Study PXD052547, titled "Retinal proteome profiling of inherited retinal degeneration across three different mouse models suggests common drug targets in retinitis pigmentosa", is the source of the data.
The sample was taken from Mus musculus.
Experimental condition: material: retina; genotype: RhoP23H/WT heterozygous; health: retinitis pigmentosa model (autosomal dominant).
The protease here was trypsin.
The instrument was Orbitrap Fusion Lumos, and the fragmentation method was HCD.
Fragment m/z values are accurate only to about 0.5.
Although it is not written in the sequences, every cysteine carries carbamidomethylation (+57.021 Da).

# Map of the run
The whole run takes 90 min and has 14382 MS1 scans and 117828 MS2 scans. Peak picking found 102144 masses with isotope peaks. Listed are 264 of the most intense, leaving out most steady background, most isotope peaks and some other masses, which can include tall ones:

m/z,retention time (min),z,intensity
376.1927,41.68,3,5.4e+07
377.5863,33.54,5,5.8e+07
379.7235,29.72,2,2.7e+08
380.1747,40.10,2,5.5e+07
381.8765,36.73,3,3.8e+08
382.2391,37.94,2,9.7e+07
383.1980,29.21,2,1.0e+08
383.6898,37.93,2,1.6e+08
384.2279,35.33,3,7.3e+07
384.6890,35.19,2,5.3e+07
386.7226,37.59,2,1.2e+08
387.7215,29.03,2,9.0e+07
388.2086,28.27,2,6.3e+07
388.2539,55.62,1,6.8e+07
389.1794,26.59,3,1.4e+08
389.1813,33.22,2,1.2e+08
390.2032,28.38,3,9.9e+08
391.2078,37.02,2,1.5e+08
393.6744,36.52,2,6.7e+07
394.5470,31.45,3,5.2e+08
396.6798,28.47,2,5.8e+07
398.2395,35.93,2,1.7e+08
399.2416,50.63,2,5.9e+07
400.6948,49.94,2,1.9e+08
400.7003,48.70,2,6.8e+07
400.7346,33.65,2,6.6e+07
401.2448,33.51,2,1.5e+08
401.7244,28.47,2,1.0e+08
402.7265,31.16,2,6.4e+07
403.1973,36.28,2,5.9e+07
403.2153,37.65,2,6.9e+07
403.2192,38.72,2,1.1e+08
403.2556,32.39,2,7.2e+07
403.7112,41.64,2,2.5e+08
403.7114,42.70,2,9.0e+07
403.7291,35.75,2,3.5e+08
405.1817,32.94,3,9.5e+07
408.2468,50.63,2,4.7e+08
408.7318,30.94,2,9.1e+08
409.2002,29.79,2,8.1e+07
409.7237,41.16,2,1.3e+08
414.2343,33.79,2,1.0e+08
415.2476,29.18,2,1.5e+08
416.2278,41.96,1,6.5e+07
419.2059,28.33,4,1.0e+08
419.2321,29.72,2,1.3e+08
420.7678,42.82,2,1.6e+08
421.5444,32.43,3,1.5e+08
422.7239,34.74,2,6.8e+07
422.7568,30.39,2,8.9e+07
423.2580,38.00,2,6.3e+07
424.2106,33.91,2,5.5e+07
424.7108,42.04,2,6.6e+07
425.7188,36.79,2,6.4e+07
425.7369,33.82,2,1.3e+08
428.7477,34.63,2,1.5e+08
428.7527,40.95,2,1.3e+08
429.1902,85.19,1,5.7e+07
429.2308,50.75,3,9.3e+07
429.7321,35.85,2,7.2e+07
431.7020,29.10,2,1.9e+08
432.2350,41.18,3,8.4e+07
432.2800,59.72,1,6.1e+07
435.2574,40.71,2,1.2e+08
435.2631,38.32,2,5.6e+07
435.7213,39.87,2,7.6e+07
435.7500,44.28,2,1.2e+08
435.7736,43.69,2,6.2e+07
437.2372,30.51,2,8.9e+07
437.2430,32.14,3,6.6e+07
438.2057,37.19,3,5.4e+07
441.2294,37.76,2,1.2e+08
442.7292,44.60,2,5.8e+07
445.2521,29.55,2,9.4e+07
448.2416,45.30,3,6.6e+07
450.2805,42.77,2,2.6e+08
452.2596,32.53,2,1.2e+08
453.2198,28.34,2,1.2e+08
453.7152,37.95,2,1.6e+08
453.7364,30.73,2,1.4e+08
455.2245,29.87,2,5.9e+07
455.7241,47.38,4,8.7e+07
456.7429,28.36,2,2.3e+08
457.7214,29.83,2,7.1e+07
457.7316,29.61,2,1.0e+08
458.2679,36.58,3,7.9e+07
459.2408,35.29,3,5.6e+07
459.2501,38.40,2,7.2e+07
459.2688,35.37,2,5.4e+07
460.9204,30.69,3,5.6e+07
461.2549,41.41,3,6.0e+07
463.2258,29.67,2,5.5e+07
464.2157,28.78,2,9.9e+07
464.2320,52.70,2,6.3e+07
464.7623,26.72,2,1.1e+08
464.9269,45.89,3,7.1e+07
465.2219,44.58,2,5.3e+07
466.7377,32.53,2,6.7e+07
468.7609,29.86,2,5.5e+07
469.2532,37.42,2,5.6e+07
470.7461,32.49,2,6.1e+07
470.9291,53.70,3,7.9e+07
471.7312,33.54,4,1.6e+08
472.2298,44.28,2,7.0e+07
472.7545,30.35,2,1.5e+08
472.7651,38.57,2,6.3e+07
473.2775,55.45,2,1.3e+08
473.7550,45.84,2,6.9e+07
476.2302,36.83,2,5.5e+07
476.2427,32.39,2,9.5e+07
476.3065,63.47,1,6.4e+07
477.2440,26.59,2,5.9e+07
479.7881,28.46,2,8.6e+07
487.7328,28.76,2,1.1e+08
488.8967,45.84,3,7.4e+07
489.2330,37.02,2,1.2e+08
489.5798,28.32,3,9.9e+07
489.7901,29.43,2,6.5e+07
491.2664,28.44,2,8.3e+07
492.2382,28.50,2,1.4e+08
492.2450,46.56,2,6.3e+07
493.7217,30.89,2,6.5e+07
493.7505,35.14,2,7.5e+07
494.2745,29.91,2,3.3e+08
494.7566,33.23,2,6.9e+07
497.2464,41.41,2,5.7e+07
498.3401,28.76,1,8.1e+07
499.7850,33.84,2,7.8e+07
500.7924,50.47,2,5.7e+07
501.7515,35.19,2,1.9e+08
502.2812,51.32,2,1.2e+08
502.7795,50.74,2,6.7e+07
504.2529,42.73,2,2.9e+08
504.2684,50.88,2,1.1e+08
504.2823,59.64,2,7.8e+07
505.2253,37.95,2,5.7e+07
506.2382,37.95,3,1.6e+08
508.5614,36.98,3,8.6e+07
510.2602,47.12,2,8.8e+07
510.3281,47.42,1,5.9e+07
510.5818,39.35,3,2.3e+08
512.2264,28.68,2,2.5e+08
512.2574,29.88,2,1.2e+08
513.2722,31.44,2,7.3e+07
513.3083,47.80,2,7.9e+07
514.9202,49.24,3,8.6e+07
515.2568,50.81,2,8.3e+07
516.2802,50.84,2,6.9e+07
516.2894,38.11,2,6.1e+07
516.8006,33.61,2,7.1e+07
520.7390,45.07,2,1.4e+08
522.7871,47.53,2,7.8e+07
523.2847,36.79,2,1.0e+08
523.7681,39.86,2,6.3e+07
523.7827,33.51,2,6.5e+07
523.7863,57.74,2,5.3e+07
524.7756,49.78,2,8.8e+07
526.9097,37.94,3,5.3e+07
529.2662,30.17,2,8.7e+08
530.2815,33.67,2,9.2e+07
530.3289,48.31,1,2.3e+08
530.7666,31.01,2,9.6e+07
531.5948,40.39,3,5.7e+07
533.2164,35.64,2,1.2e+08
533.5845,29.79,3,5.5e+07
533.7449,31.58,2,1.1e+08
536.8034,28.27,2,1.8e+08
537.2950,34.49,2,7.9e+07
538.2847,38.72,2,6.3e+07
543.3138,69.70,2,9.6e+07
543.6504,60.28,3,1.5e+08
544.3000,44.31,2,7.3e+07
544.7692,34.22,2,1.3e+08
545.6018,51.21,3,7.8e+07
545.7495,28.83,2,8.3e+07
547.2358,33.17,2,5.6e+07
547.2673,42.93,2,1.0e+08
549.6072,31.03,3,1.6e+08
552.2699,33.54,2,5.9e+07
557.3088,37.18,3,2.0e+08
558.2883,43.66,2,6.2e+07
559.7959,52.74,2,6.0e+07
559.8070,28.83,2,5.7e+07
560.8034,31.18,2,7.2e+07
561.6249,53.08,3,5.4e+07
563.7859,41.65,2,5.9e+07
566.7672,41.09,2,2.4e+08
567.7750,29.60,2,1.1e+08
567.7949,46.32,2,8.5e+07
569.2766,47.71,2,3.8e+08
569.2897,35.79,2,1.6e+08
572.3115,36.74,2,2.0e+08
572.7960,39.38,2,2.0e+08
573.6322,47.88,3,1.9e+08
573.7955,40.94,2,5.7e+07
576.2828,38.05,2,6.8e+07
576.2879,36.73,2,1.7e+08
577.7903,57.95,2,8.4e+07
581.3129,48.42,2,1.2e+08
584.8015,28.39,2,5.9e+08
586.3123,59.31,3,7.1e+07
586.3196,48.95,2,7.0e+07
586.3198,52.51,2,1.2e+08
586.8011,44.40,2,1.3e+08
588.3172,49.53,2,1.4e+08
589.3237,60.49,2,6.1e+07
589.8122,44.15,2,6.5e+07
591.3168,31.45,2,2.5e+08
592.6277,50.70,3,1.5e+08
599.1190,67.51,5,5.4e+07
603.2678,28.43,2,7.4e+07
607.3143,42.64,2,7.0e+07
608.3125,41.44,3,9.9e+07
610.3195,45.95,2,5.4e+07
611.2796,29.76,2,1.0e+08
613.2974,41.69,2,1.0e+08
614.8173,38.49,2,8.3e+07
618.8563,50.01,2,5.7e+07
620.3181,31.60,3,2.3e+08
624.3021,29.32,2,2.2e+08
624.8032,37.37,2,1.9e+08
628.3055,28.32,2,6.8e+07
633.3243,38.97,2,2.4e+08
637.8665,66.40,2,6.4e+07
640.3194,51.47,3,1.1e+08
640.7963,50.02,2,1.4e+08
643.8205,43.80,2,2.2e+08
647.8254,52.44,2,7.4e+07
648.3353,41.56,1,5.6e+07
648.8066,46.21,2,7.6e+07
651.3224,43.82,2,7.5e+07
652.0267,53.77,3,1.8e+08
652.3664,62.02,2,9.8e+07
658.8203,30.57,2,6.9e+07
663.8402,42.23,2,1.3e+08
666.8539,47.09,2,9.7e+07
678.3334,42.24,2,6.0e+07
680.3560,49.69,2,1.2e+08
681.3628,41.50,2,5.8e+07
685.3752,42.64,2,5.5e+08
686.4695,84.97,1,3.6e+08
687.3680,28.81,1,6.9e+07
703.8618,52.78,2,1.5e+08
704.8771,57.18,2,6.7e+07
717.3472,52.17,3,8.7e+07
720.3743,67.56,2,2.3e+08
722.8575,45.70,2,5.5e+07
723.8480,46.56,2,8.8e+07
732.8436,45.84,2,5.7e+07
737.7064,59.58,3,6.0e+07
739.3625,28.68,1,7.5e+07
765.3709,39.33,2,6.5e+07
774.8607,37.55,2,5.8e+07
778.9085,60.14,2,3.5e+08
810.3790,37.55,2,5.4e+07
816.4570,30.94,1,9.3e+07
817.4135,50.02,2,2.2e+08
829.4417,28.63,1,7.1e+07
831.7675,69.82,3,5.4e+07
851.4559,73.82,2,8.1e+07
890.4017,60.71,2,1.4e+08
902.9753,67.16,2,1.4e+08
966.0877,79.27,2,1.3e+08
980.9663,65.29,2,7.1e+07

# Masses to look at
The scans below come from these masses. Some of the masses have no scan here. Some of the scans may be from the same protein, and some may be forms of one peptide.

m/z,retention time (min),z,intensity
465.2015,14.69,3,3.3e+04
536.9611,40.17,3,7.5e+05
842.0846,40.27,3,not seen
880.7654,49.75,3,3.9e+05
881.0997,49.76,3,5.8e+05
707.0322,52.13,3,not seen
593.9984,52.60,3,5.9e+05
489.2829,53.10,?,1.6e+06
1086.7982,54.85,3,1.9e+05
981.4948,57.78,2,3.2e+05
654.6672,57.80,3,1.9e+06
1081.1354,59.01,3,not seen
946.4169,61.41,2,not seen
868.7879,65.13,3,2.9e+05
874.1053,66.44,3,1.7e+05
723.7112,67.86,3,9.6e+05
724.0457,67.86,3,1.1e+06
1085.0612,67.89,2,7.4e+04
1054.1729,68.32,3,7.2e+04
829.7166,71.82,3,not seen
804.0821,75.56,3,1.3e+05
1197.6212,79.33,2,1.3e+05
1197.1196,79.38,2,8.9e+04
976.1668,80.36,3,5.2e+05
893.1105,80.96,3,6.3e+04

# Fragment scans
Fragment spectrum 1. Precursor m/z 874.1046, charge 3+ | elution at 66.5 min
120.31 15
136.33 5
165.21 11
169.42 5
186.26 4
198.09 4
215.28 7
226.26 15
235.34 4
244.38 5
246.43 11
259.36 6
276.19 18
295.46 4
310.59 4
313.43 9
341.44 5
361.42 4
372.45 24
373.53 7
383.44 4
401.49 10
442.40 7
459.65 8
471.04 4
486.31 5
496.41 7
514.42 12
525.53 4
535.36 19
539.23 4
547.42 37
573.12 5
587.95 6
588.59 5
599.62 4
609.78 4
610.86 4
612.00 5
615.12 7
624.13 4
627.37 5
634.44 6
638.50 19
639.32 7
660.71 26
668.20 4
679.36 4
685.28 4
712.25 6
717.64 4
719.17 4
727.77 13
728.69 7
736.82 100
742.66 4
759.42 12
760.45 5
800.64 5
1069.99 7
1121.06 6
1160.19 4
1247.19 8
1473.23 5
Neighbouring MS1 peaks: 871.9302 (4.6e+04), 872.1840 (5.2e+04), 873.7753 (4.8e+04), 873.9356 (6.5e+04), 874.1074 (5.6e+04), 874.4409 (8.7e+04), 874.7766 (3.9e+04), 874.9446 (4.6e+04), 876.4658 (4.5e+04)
Possible sequences:
- KVTLPVPDQEGQEEFYVLGEDAR at M+1 (0.90)
Identified fragments:
120.31	immonium F
136.33	immonium Y
165.21	b3²⁺
246.43	y2
361.42	y3
442.40	b4
535.36	y9²⁺
547.42	y5
638.50	b6
639.32	b6+i
660.71	y6
717.64	b7-H2O
759.42	y7
760.45	y7+i

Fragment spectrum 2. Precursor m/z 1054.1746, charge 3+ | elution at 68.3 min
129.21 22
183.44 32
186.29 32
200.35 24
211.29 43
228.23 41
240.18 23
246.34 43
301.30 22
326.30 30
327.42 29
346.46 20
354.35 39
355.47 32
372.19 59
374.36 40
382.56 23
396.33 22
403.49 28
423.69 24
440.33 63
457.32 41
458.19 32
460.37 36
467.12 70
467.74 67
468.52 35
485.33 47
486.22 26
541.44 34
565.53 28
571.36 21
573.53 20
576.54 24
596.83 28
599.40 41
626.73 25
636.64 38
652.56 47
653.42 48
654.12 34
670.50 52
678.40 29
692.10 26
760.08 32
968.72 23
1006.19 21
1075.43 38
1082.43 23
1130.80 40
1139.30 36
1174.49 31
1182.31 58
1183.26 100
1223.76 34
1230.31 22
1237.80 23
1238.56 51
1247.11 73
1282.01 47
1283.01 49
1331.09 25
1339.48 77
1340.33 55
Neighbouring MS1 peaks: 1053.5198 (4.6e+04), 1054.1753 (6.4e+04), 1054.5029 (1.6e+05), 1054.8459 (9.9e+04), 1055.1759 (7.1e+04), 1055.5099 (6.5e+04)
Possible sequences:
- EGANINAQSQN(deam)GFTPLYMAAQENHIDVVK (0.30)
- EGANINAQSQNGFTPLYMAAQEN(deam)HIDVVK (0.25)
- EGANINAQSQNGFTPLYMAAQ(deam)ENHIDVVK (0.20)
Identified fragments for the first candidate:
129.21	y1-H2O
228.23	y2-H2O
240.18	b3-H2O
246.34	y2
372.19	b4
460.37	y4
485.33	b5
541.44	y9²⁺
571.36	a6 or y15-NH3³⁺
573.53	y5
599.40	b6
670.50	b7
968.72	y26³⁺
1182.31	y21²⁺
1223.76	y11
1282.01	y23²⁺

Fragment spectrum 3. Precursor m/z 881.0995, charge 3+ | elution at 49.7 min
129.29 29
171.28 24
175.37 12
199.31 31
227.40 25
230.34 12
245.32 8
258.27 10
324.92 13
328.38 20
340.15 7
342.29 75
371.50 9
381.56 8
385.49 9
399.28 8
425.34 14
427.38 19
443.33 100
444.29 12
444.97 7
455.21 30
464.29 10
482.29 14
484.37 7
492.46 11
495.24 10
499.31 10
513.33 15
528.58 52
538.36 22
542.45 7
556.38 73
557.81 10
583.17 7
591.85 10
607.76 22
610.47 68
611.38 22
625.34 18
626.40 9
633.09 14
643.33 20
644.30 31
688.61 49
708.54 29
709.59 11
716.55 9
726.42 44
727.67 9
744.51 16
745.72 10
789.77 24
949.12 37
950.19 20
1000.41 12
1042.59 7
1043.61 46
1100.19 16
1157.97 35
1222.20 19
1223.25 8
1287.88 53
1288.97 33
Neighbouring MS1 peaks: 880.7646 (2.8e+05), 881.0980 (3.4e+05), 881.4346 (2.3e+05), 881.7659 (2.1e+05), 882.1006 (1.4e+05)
Possible sequences:
- TPEDISTPPEGTKPCLQTPVTSER at M+1 (0.80)
Identified fragments:
171.28	a2
175.37	y1
199.31	b2
328.38	b3
425.34	b4-H2O
443.33	b4
444.29	b4+i
492.46	y4
538.36	b5-H2O
556.38	b5
625.34	b6-H2O
626.40	b6-H2O+i
643.33	b6
688.61	y6
708.54	y12²⁺
716.55	a7
744.51	b7
789.77	y7
949.12	y17²⁺
1287.88	y11
1288.97	y11+i

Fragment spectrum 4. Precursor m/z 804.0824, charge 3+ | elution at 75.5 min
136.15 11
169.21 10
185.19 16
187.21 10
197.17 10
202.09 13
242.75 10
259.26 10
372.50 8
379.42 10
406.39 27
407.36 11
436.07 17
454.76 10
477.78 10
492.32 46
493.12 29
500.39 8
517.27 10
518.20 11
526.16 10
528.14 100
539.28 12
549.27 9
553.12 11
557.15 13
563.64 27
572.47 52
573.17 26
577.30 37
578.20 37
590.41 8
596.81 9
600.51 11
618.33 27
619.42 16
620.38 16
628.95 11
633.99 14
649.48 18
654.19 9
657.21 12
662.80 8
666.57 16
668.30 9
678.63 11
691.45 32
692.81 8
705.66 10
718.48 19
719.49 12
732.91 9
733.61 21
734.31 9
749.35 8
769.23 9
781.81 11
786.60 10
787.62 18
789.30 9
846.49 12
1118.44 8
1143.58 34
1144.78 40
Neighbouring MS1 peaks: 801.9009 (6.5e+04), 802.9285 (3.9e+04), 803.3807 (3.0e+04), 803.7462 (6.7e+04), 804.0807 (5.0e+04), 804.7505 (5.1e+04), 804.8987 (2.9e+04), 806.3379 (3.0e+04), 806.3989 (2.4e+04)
Possible sequences:
- NSGM(ox)PPGAAAIAVLPVTLDTPMNR at M+1 (0.90)
Identified fragments:
202.09	b2
259.26	y4²⁺ or b3
492.32	b11²⁺
517.27	y4
528.14	b12²⁺
572.47	y10²⁺
577.30	b13²⁺
618.33	y5
628.95	y11²⁺
633.99	b14²⁺
657.21	b7
678.63	y12²⁺
846.49	y7
1143.58	y10

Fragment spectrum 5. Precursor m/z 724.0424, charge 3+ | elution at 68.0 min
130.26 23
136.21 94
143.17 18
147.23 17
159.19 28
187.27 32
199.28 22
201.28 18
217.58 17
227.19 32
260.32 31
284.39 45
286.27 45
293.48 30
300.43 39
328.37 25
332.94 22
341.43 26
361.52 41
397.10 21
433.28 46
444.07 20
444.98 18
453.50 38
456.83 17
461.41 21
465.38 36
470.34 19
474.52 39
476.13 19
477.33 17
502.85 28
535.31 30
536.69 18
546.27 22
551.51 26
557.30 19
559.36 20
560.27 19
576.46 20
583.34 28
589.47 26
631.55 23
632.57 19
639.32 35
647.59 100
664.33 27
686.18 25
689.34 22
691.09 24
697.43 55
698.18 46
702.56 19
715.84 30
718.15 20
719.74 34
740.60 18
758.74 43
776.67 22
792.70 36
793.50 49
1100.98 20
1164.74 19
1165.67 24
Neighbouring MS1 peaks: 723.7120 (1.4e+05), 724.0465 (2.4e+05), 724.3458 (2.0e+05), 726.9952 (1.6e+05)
Possible sequences:
- LHDINAQLVEDQGFLDTLK at M+1 (0.85)
Identified fragments:
130.26	y1-NH3
147.23	y1
260.32	y2
332.94	b6²⁺
361.52	y3
397.10	b7²⁺
453.50	b8²⁺
461.41	b4-H2O or y8²⁺
502.85	b9²⁺
576.46	b5-NH3
583.34	y10²⁺
589.47	y5
664.33	b6
689.34	b12²⁺ or y12²⁺
776.67	y7-NH3
792.70	b7
793.50	y7
1165.67	y10

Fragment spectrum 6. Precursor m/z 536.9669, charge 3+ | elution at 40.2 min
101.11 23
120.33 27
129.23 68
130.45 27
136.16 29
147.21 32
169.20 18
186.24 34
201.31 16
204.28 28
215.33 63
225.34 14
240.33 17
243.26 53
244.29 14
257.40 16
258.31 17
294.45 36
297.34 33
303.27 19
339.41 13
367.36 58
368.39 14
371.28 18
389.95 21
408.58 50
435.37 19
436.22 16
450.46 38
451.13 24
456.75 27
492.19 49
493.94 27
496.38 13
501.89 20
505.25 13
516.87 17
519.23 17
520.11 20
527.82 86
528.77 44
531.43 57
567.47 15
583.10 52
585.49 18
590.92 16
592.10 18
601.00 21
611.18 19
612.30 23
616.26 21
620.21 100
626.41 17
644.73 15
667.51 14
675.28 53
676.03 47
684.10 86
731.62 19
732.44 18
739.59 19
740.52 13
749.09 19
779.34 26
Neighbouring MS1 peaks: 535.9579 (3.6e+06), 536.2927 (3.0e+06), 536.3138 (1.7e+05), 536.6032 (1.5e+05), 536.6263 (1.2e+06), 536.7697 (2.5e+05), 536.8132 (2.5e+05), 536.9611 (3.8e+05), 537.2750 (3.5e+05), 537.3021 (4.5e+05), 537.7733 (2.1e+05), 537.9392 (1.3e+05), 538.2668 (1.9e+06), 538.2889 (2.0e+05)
Possible sequences:
- EALGKLKQFDAYPK at M+1 (0.95)
Identified fragments:
136.16	immonium Y
147.21	y1
204.28	y3²⁺
297.34	y5²⁺
612.30	b6

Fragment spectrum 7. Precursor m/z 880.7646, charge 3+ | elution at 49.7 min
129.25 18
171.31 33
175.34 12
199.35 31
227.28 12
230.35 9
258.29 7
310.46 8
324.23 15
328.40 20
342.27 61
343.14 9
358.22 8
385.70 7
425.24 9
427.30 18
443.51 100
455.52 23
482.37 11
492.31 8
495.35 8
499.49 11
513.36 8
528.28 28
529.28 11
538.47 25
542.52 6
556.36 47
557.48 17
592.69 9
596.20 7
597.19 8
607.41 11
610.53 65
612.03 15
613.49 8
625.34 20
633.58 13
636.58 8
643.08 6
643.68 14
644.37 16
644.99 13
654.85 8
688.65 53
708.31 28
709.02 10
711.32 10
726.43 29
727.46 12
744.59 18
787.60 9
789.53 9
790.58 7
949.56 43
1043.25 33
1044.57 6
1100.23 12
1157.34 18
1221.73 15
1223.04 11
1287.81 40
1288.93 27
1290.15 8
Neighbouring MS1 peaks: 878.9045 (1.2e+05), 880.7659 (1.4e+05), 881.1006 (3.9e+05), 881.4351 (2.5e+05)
Possible sequences:
- TPEDISTPPEGTKPCLQTPVTSER (0.99)
Identified fragments:
171.31	a2
175.34	y1
199.35	b2
310.46	b3-H2O
328.40	b3
443.51	b4
538.47	b5-H2O
556.36	b5
557.48	b5+i
596.20	y10²⁺
613.49	b12²⁺
688.65	y6
744.59	b7
787.60	y14²⁺
789.53	y7
1043.25	y19²⁺
1157.34	y21²⁺
1221.73	y22²⁺
1287.81	y11
1288.93	y11+i

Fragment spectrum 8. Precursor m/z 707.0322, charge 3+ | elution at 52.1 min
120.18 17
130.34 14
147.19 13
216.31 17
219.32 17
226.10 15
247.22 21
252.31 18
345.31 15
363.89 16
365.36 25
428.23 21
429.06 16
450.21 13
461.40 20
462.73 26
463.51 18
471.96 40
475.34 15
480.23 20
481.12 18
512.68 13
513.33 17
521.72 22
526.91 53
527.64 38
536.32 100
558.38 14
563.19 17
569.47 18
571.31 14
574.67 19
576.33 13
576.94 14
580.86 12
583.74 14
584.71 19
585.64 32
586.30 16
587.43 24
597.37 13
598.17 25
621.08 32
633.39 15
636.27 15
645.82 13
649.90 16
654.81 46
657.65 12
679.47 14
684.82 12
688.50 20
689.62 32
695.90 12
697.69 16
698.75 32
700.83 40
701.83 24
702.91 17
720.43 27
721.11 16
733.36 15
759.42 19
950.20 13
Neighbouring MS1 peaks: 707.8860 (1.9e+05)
Possible sequences:
- RGHVFEESQ(deam)VAGTPMFVVK (0.65)
- RGHVFEESQVAGTPMFVVK at M+1 (0.20)
Identified fragments for the first candidate:
120.18	immonium F
147.19	y1
345.31	y3
363.89	b6²⁺
450.21	b4
471.96	b8²⁺
475.34	y9²⁺ or y4-NH3
536.32	b9²⁺
576.94	b10-H2O²⁺
585.64	b10²⁺
597.37	b5
621.08	b11²⁺
649.90	b12²⁺
697.69	y13²⁺
700.83	b13²⁺
720.43	y6

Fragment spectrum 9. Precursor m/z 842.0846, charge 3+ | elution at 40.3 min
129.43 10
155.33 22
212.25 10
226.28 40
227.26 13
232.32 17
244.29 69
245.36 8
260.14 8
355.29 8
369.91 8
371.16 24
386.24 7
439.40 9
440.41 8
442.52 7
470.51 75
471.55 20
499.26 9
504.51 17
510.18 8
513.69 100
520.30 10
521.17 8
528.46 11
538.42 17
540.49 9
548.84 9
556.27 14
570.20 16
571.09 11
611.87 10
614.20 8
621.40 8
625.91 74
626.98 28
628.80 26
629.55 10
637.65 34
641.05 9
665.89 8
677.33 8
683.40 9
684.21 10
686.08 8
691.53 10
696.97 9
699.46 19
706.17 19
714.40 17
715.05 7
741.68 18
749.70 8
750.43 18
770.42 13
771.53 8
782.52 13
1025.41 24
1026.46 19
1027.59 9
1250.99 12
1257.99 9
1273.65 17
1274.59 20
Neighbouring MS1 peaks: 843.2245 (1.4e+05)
Possible sequences:
- KELQAEATSSNNPGAPGTNSVPEPK at M+1 (0.75)
- KELQAEATSSNN(deam)PGAPGTNSVPEPK (0.10)
Identified fragments for the first candidate:
226.28	y2-H2O
244.29	y2
355.29	y3-H2O
371.16	b3
470.51	y4
471.55	y4+i
499.26	b4
513.69	y10²⁺
548.84	y11²⁺
570.20	b5
625.91	y13²⁺
637.65	b12²⁺
686.08	b13²⁺
699.46	b6
714.40	b14²⁺
749.70	b15²⁺
770.42	y7 or b7
1025.41	y10
1026.46	y10+i
1273.65	b12

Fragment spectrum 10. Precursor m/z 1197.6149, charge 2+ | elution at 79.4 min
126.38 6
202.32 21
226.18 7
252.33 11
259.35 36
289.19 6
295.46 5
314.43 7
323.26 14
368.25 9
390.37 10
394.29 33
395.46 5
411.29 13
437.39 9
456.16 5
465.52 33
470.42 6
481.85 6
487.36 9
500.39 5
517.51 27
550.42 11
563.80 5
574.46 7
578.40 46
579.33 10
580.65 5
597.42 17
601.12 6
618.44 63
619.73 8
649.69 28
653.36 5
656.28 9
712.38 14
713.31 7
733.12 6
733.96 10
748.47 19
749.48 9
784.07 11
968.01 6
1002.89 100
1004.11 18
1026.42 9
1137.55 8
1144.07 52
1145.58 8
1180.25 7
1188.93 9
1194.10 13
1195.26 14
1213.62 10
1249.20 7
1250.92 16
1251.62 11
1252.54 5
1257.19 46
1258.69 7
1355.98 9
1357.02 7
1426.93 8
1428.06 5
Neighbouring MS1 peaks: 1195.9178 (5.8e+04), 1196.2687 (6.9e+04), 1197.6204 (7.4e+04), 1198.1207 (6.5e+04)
Possible sequences: unidentified

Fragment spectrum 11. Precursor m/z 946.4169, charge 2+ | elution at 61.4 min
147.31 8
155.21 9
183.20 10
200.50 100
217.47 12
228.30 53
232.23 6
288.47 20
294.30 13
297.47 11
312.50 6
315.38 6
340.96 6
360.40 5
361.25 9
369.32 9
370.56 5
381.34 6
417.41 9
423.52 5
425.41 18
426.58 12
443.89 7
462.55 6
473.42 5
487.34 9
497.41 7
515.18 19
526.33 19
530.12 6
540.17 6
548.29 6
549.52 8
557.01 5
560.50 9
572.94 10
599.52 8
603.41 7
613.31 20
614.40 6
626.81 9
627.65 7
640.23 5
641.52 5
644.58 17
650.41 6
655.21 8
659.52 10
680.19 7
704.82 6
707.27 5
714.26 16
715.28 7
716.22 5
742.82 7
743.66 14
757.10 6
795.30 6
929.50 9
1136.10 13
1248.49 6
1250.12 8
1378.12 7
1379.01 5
Possible sequences:
- NISEAELEEYTSTMM(ox)K (0.90)
- NISEAELEEYTSTM(ox)MK (0.10)
Identified fragments for the first candidate:
147.31	y1
200.50	a2
228.30	b2
294.30	y2
315.38	b3
425.41	y3
487.34	a5
497.41	b5-H2O
515.18	b5
526.33	y4
613.31	y5
614.40	y5+i
644.58	b6
714.26	y6
715.28	y6+i
1248.49	y10

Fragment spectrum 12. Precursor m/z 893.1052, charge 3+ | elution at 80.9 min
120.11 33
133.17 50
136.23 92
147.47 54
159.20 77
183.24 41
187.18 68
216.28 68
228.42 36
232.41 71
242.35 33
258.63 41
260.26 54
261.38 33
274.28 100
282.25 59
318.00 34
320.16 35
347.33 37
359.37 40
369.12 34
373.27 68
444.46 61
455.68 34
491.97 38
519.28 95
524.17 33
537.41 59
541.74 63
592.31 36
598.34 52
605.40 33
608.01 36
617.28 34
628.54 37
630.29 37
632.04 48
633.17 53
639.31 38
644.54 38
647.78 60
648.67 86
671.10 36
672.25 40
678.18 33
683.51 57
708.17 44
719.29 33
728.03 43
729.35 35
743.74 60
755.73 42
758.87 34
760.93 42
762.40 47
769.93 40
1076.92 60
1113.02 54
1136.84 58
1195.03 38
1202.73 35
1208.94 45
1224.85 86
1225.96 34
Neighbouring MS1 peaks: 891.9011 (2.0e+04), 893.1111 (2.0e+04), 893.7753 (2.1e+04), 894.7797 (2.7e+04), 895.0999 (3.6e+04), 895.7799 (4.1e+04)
Possible sequences:
- SVMDKEYEVLCVSQ(deam)FTLQCVLK (0.40)
- SVMDKEYEVLCVSQFTLQCVLK at M+1 (0.25)
- SVMDKEYEVLCVSQFTLQ(deam)CVLK (0.20)
Identified fragments for the first candidate:
120.11	immonium F
136.23	immonium Y
147.47	y1
159.20	a2
187.18	b2
242.35	y2-H2O
260.26	y2
359.37	y3
491.97	b8²⁺
519.28	y4
678.18	b11²⁺
1224.85	y10
1225.96	y10+i

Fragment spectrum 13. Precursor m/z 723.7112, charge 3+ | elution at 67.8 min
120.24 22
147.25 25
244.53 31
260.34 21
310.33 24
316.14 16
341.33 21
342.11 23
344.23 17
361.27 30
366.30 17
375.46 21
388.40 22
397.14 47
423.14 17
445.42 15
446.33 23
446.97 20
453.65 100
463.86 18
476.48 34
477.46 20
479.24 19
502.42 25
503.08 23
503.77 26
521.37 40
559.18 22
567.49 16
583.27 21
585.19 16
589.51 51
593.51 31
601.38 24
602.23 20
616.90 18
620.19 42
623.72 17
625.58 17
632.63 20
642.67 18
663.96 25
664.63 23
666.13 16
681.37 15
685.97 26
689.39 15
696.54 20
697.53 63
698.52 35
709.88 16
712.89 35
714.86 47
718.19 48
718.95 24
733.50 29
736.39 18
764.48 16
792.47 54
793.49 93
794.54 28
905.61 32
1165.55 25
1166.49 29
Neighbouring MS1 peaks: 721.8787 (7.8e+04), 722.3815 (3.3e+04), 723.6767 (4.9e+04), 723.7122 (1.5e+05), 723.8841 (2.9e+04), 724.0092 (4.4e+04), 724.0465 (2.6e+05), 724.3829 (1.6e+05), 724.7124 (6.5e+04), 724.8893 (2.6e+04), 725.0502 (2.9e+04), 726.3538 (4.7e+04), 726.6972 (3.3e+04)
Possible sequences:
- LHDINAQLVEDQGFLDTLK (0.99)
Identified fragments:
120.24	immonium F
147.25	y1
260.34	y2
344.23	y3-NH3
361.27	y3
366.30	b3
397.14	b7²⁺ or y7²⁺
453.65	b8²⁺
476.48	y4
479.24	b4
503.08	b9²⁺
567.49	b10²⁺
583.27	y10²⁺
589.51	y5
593.51	b5
736.39	y6
764.48	a7
792.47	b7
793.49	y7
794.54	y7+i
905.61	b8
1165.55	y10

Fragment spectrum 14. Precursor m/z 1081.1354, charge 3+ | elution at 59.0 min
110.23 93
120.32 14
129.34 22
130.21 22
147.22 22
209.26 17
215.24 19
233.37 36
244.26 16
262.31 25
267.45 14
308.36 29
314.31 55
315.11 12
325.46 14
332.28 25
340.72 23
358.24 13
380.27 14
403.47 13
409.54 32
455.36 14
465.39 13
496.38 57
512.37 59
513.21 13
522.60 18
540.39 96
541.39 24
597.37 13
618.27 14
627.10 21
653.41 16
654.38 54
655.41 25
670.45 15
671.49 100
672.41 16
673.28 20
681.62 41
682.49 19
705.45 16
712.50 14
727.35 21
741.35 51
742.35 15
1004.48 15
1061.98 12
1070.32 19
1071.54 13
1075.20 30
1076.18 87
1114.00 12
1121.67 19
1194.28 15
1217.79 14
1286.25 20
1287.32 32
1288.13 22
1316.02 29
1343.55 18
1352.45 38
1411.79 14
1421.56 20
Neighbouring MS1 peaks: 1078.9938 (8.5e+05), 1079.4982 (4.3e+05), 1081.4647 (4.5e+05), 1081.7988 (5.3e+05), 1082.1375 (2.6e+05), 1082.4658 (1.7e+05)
Possible sequences:
- MTVAHMWFDNQIHEADTTEDQSGTSFDK (0.99)
Identified fragments:
110.23	immonium H
120.32	immonium F
129.34	y1-H2O
147.22	y1
215.24	b2-H2O
233.37	b2
244.26	y2-H2O
262.31	y2
314.31	b3-H2O
332.28	b3
403.47	b4
409.54	y3
496.38	y4
540.39	b5
541.39	b5+i
597.37	y5
653.41	b6-H2O
654.38	y6
655.41	y6+i
671.49	b6
672.41	b6+i
681.62	b11²⁺
741.35	y7
742.35	y7+i
1004.48	b8
1061.98	y19²⁺
1075.20	prec-H2O³⁺

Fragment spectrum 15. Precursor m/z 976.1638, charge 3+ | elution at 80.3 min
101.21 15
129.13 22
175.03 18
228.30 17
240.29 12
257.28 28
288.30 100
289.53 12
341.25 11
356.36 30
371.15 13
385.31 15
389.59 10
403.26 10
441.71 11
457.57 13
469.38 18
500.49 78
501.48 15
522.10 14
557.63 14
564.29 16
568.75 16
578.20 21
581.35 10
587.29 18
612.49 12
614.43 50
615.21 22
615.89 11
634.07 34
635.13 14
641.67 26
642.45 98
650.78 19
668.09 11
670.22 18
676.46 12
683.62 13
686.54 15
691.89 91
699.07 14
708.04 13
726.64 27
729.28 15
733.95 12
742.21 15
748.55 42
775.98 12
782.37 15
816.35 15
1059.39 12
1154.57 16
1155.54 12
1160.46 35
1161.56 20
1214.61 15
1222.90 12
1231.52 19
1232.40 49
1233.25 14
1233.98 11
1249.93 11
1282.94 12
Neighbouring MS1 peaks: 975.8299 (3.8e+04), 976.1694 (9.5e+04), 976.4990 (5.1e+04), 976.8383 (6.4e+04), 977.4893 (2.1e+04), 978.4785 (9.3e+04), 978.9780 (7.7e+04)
Possible sequences:
- KPTETQ(deam)ELVQQVLSLATQDSDNPDLR (0.50)
- KPTETQELVQ(deam)QVLSLATQDSDNPDLR (0.20)
- KPTETQELVQQVLSLATQDSDNPDLR at M+1 (0.15)
- KPTETQELVQQ(deam)VLSLATQDSDNPDLR (0.10)
Identified fragments for the first candidate:
101.21	a1
175.03	y1
288.30	y2
385.31	y3-H2O
403.26	y3
500.49	y4
501.48	y4+i
614.43	y5
642.45	b11²⁺
686.54	b6
691.89	b12²⁺
729.28	y6
748.55	b13²⁺
816.35	y7
1059.39	y9
1160.46	y10
1161.56	y10+i
1231.52	y11

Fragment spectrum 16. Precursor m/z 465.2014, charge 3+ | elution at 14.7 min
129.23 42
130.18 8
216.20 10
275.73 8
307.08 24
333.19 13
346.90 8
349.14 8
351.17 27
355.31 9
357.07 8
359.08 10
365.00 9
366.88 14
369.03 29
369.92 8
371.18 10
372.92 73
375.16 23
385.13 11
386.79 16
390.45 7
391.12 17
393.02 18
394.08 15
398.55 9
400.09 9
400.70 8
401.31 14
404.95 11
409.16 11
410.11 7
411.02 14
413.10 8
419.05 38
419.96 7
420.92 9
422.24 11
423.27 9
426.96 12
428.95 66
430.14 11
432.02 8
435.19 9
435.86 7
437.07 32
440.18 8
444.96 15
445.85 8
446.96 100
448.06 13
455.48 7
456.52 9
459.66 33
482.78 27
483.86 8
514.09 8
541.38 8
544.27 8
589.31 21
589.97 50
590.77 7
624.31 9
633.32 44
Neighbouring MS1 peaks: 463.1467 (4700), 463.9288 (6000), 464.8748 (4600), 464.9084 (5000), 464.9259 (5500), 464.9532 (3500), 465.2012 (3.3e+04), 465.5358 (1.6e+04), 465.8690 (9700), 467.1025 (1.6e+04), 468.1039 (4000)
Possible sequences:
- KSPGDEDDKDCK (0.99)
Identified fragments:
129.23	y1-H2O
216.20	b2
275.73	y4²⁺
307.08	y2
422.24	y3
455.48	y7²⁺
541.38	y9²⁺
544.27	b10²⁺
589.97	y10²⁺
624.31	b11²⁺ or y11-H2O²⁺
633.32	y11²⁺

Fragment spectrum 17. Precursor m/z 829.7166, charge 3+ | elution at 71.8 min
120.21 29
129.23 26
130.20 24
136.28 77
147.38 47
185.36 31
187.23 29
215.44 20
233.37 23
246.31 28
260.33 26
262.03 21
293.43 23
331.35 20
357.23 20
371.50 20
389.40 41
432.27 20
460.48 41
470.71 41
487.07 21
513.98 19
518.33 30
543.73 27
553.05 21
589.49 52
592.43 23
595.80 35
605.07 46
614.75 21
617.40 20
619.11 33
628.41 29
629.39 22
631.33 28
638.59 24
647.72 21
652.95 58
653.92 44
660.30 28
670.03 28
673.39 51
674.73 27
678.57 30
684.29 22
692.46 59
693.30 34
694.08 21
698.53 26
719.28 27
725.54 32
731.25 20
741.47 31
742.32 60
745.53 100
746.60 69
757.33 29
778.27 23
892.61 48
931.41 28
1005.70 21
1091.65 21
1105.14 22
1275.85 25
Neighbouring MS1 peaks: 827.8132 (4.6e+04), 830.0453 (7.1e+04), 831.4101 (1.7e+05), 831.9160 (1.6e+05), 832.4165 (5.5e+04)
Possible sequences:
- SKDEEADSDNYEVLFNLEELK (0.99)
Identified fragments:
120.21	immonium F
129.23	y1-H2O
136.28	immonium Y
147.38	y1
260.33	y2
331.35	b3
389.40	y3
460.48	b4
518.33	y4
553.05	y9²⁺
589.49	b5
617.40	y10²⁺
619.11	b11-H2O²⁺
631.33	y5
660.30	b6
692.46	b12²⁺
745.53	y6
892.61	y7
1005.70	y8
1091.65	b10

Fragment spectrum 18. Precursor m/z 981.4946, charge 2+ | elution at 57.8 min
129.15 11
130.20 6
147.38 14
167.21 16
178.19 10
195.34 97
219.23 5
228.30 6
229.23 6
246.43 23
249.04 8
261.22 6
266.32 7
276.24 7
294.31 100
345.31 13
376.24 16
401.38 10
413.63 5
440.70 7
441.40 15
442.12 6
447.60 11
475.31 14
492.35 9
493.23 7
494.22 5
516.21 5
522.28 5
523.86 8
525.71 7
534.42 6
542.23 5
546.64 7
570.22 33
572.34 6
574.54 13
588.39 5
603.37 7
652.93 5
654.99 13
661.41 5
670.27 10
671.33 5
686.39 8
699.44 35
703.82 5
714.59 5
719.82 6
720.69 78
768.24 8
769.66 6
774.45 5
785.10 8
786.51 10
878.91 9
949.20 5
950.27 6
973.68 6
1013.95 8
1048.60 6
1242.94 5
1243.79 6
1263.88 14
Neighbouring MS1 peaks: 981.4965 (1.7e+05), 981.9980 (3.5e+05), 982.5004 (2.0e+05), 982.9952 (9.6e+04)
Possible sequences:
- GHVFEESQVAGTPMFVVK (0.99)
Identified fragments:
129.15	y1-H2O
147.38	y1
167.21	a2
178.19	b2-NH3
195.34	b2
228.30	y2-H2O
246.43	y2
266.32	a3
276.24	b3-H2O
294.31	b3
345.31	y3
441.40	b4
475.31	y9²⁺ or y4-NH3
492.35	y4
570.22	b5
699.44	b6
720.69	y6
786.51	b7
878.91	y8
1048.60	y10
1263.88	y12

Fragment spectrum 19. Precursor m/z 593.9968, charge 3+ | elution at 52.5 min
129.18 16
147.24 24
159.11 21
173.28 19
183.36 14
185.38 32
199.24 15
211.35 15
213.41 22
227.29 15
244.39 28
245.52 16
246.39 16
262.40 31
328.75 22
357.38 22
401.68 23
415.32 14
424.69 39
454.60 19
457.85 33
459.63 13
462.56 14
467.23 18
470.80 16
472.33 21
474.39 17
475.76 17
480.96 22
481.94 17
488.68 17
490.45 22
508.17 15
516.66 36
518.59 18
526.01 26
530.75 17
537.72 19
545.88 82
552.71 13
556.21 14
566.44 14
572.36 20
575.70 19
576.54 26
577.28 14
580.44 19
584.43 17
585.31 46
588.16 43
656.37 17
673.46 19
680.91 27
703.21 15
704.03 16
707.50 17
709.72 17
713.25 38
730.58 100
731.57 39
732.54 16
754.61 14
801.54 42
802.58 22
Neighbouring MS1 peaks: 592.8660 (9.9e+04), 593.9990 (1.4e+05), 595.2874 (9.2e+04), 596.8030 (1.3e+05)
Possible sequences: unassigned

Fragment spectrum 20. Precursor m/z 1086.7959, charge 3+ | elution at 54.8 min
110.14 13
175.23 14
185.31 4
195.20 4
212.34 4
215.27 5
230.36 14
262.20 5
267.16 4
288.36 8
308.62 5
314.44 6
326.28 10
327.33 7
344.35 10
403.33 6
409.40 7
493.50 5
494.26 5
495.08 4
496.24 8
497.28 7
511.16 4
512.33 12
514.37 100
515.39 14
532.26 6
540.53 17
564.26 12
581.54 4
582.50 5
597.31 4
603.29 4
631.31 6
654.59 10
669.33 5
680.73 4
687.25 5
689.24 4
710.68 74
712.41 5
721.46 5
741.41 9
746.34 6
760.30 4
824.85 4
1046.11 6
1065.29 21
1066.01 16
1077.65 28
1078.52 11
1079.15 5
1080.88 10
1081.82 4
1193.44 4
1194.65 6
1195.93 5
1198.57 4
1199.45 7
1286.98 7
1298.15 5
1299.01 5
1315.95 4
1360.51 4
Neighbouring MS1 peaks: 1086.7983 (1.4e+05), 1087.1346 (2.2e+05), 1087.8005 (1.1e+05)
Possible sequences:
- MTVAHM(ox)WFDNQIHEADTTEDQSGTSFDK at M+1 (0.55)
- MTVAHM(ox)WFDN(deam)QIHEADTTEDQSGTSFDK (0.10)
- MTVAHM(ox)WFDNQ(deam)IHEADTTEDQSGTSFDK (0.10)
- MTVAHM(ox)WFDNQIHEADTTEDQ(deam)SGTSFDK (0.10)
Identified fragments for the first candidate:
110.14	immonium H
215.27	b2-H2O
262.20	y2
344.35	b6²⁺
403.33	b4
409.40	y3
496.24	y4
512.33	a5
540.53	b5
597.31	y5
654.59	y6
741.41	y7
1080.88	prec-H2O³⁺
1193.44	y21²⁺

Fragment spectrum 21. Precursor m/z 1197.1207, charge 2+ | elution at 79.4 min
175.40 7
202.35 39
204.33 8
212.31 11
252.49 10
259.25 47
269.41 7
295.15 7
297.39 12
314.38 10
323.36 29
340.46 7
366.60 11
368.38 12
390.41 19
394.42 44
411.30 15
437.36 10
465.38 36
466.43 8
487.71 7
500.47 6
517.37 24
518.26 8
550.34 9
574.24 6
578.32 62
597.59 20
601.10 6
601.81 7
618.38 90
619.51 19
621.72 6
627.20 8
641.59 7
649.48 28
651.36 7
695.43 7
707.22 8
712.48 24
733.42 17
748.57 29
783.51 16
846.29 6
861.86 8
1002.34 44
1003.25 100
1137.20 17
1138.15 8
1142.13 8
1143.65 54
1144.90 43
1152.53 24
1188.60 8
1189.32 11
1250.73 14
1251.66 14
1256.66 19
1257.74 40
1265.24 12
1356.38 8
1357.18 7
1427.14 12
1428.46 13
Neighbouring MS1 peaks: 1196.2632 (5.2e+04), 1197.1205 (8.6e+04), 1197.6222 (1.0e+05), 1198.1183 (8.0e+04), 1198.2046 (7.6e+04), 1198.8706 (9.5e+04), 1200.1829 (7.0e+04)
Possible sequences:
- NSGMPPGAAAIAVLPVTLDTPMNR (0.99)
Identified fragments:
175.40	y1
202.35	b2
259.25	b3
390.41	b4
500.47	y4-NH3
517.37	y4
518.26	y4+i
618.38	y5
619.51	y5+i
641.59	b7
695.43	b8-NH3
712.48	b8
733.42	y6
783.51	b9
846.29	y7
1143.65	y10
1250.73	b14
1256.66	y11

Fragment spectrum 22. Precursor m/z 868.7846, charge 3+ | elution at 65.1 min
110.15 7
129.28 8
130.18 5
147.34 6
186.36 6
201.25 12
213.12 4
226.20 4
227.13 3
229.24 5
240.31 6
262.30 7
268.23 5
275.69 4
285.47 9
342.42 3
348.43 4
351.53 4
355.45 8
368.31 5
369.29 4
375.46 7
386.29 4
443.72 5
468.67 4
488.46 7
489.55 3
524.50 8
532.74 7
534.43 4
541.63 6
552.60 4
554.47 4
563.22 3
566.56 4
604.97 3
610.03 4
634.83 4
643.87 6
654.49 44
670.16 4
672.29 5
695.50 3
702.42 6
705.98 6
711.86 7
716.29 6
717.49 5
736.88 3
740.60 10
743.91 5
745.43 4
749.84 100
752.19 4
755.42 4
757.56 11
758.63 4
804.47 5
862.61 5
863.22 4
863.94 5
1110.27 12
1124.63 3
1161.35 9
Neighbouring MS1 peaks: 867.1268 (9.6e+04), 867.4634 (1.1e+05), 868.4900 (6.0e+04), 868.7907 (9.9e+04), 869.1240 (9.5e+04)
Possible sequences: unassigned

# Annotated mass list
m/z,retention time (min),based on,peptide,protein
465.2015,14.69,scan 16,KSPGDEDDKDCK,Hdgfl3
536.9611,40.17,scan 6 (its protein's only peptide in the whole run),EALGKLKQFDAYPK at M+1,Ergic3 (rests on one peptide)
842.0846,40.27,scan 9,KELQAEATSSNNPGAPGTNSVPEPK at M+1 (modification uncertain),Ubxn6
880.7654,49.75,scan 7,TPEDISTPPEGTKPCLQTPVTSER,Ank2
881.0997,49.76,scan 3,TPEDISTPPEGTKPCLQTPVTSER at M+1 (uncertain),"Ank2, if the peptide is right"
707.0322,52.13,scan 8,RGHVFEESQ(deam)VAGTPMFVVK (uncertain),Eef2
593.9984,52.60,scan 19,no label,-
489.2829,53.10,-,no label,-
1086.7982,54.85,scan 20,MTVAHM(ox)WFDNQIHEADTTEDQSGTSFDK at M+1 (modification uncertain),Atp1a3
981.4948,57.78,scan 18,GHVFEESQVAGTPMFVVK,Eef2
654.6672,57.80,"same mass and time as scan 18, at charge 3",GHVFEESQVAGTPMFVVK,Eef2
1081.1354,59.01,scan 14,MTVAHMWFDNQIHEADTTEDQSGTSFDK,Atp1a3
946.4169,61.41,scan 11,NISEAELEEYTSTMM(ox)K (site uncertain),Scgn
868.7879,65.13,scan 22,no label,-
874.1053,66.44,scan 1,KVTLPVPDQEGQEEFYVLGEDAR at M+1,Ubxn6
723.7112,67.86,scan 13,LHDINAQLVEDQGFLDTLK,Ap1b1
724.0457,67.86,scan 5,LHDINAQLVEDQGFLDTLK at M+1,Ap1b1
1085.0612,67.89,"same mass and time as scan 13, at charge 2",LHDINAQLVEDQGFLDTLK,Ap1b1
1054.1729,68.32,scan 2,EGANINAQSQN(deam)GFTPLYMAAQENHIDVVK (only a guess),"Ank2, if the peptide is right"
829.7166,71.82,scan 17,SKDEEADSDNYEVLFNLEELK,Prepl
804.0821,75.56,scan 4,NSGM(ox)PPGAAAIAVLPVTLDTPMNR at M+1,Qdpr
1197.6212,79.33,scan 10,no label,-
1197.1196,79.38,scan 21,NSGMPPGAAAIAVLPVTLDTPMNR,Qdpr
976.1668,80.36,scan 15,KPTETQ(deam)ELVQQVLSLATQDSDNPDLR (modification uncertain),Ap1b1
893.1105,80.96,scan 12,SVMDKEYEVLCVSQ(deam)FTLQCVLK (modification uncertain),Dtd1

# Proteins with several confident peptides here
- Scans 1 and 9: 2 peptides of UBX domain-containing protein 6 (Ubxn6, Q99PL6). These scans cover residues 85-109 and 225-247 of its 442 residues.
- Scans 5, 13 and 15: 2 peptides of AP-1 complex subunit beta-1 (Ap1b1, O35643). These scans cover residues 148-166 and 495-520 of its 943 residues.
- Scans 8 and 18: 2 peptides of Elongation factor 2 (Eef2, P58252). These scans cover residues 767-785 of its 858 residues.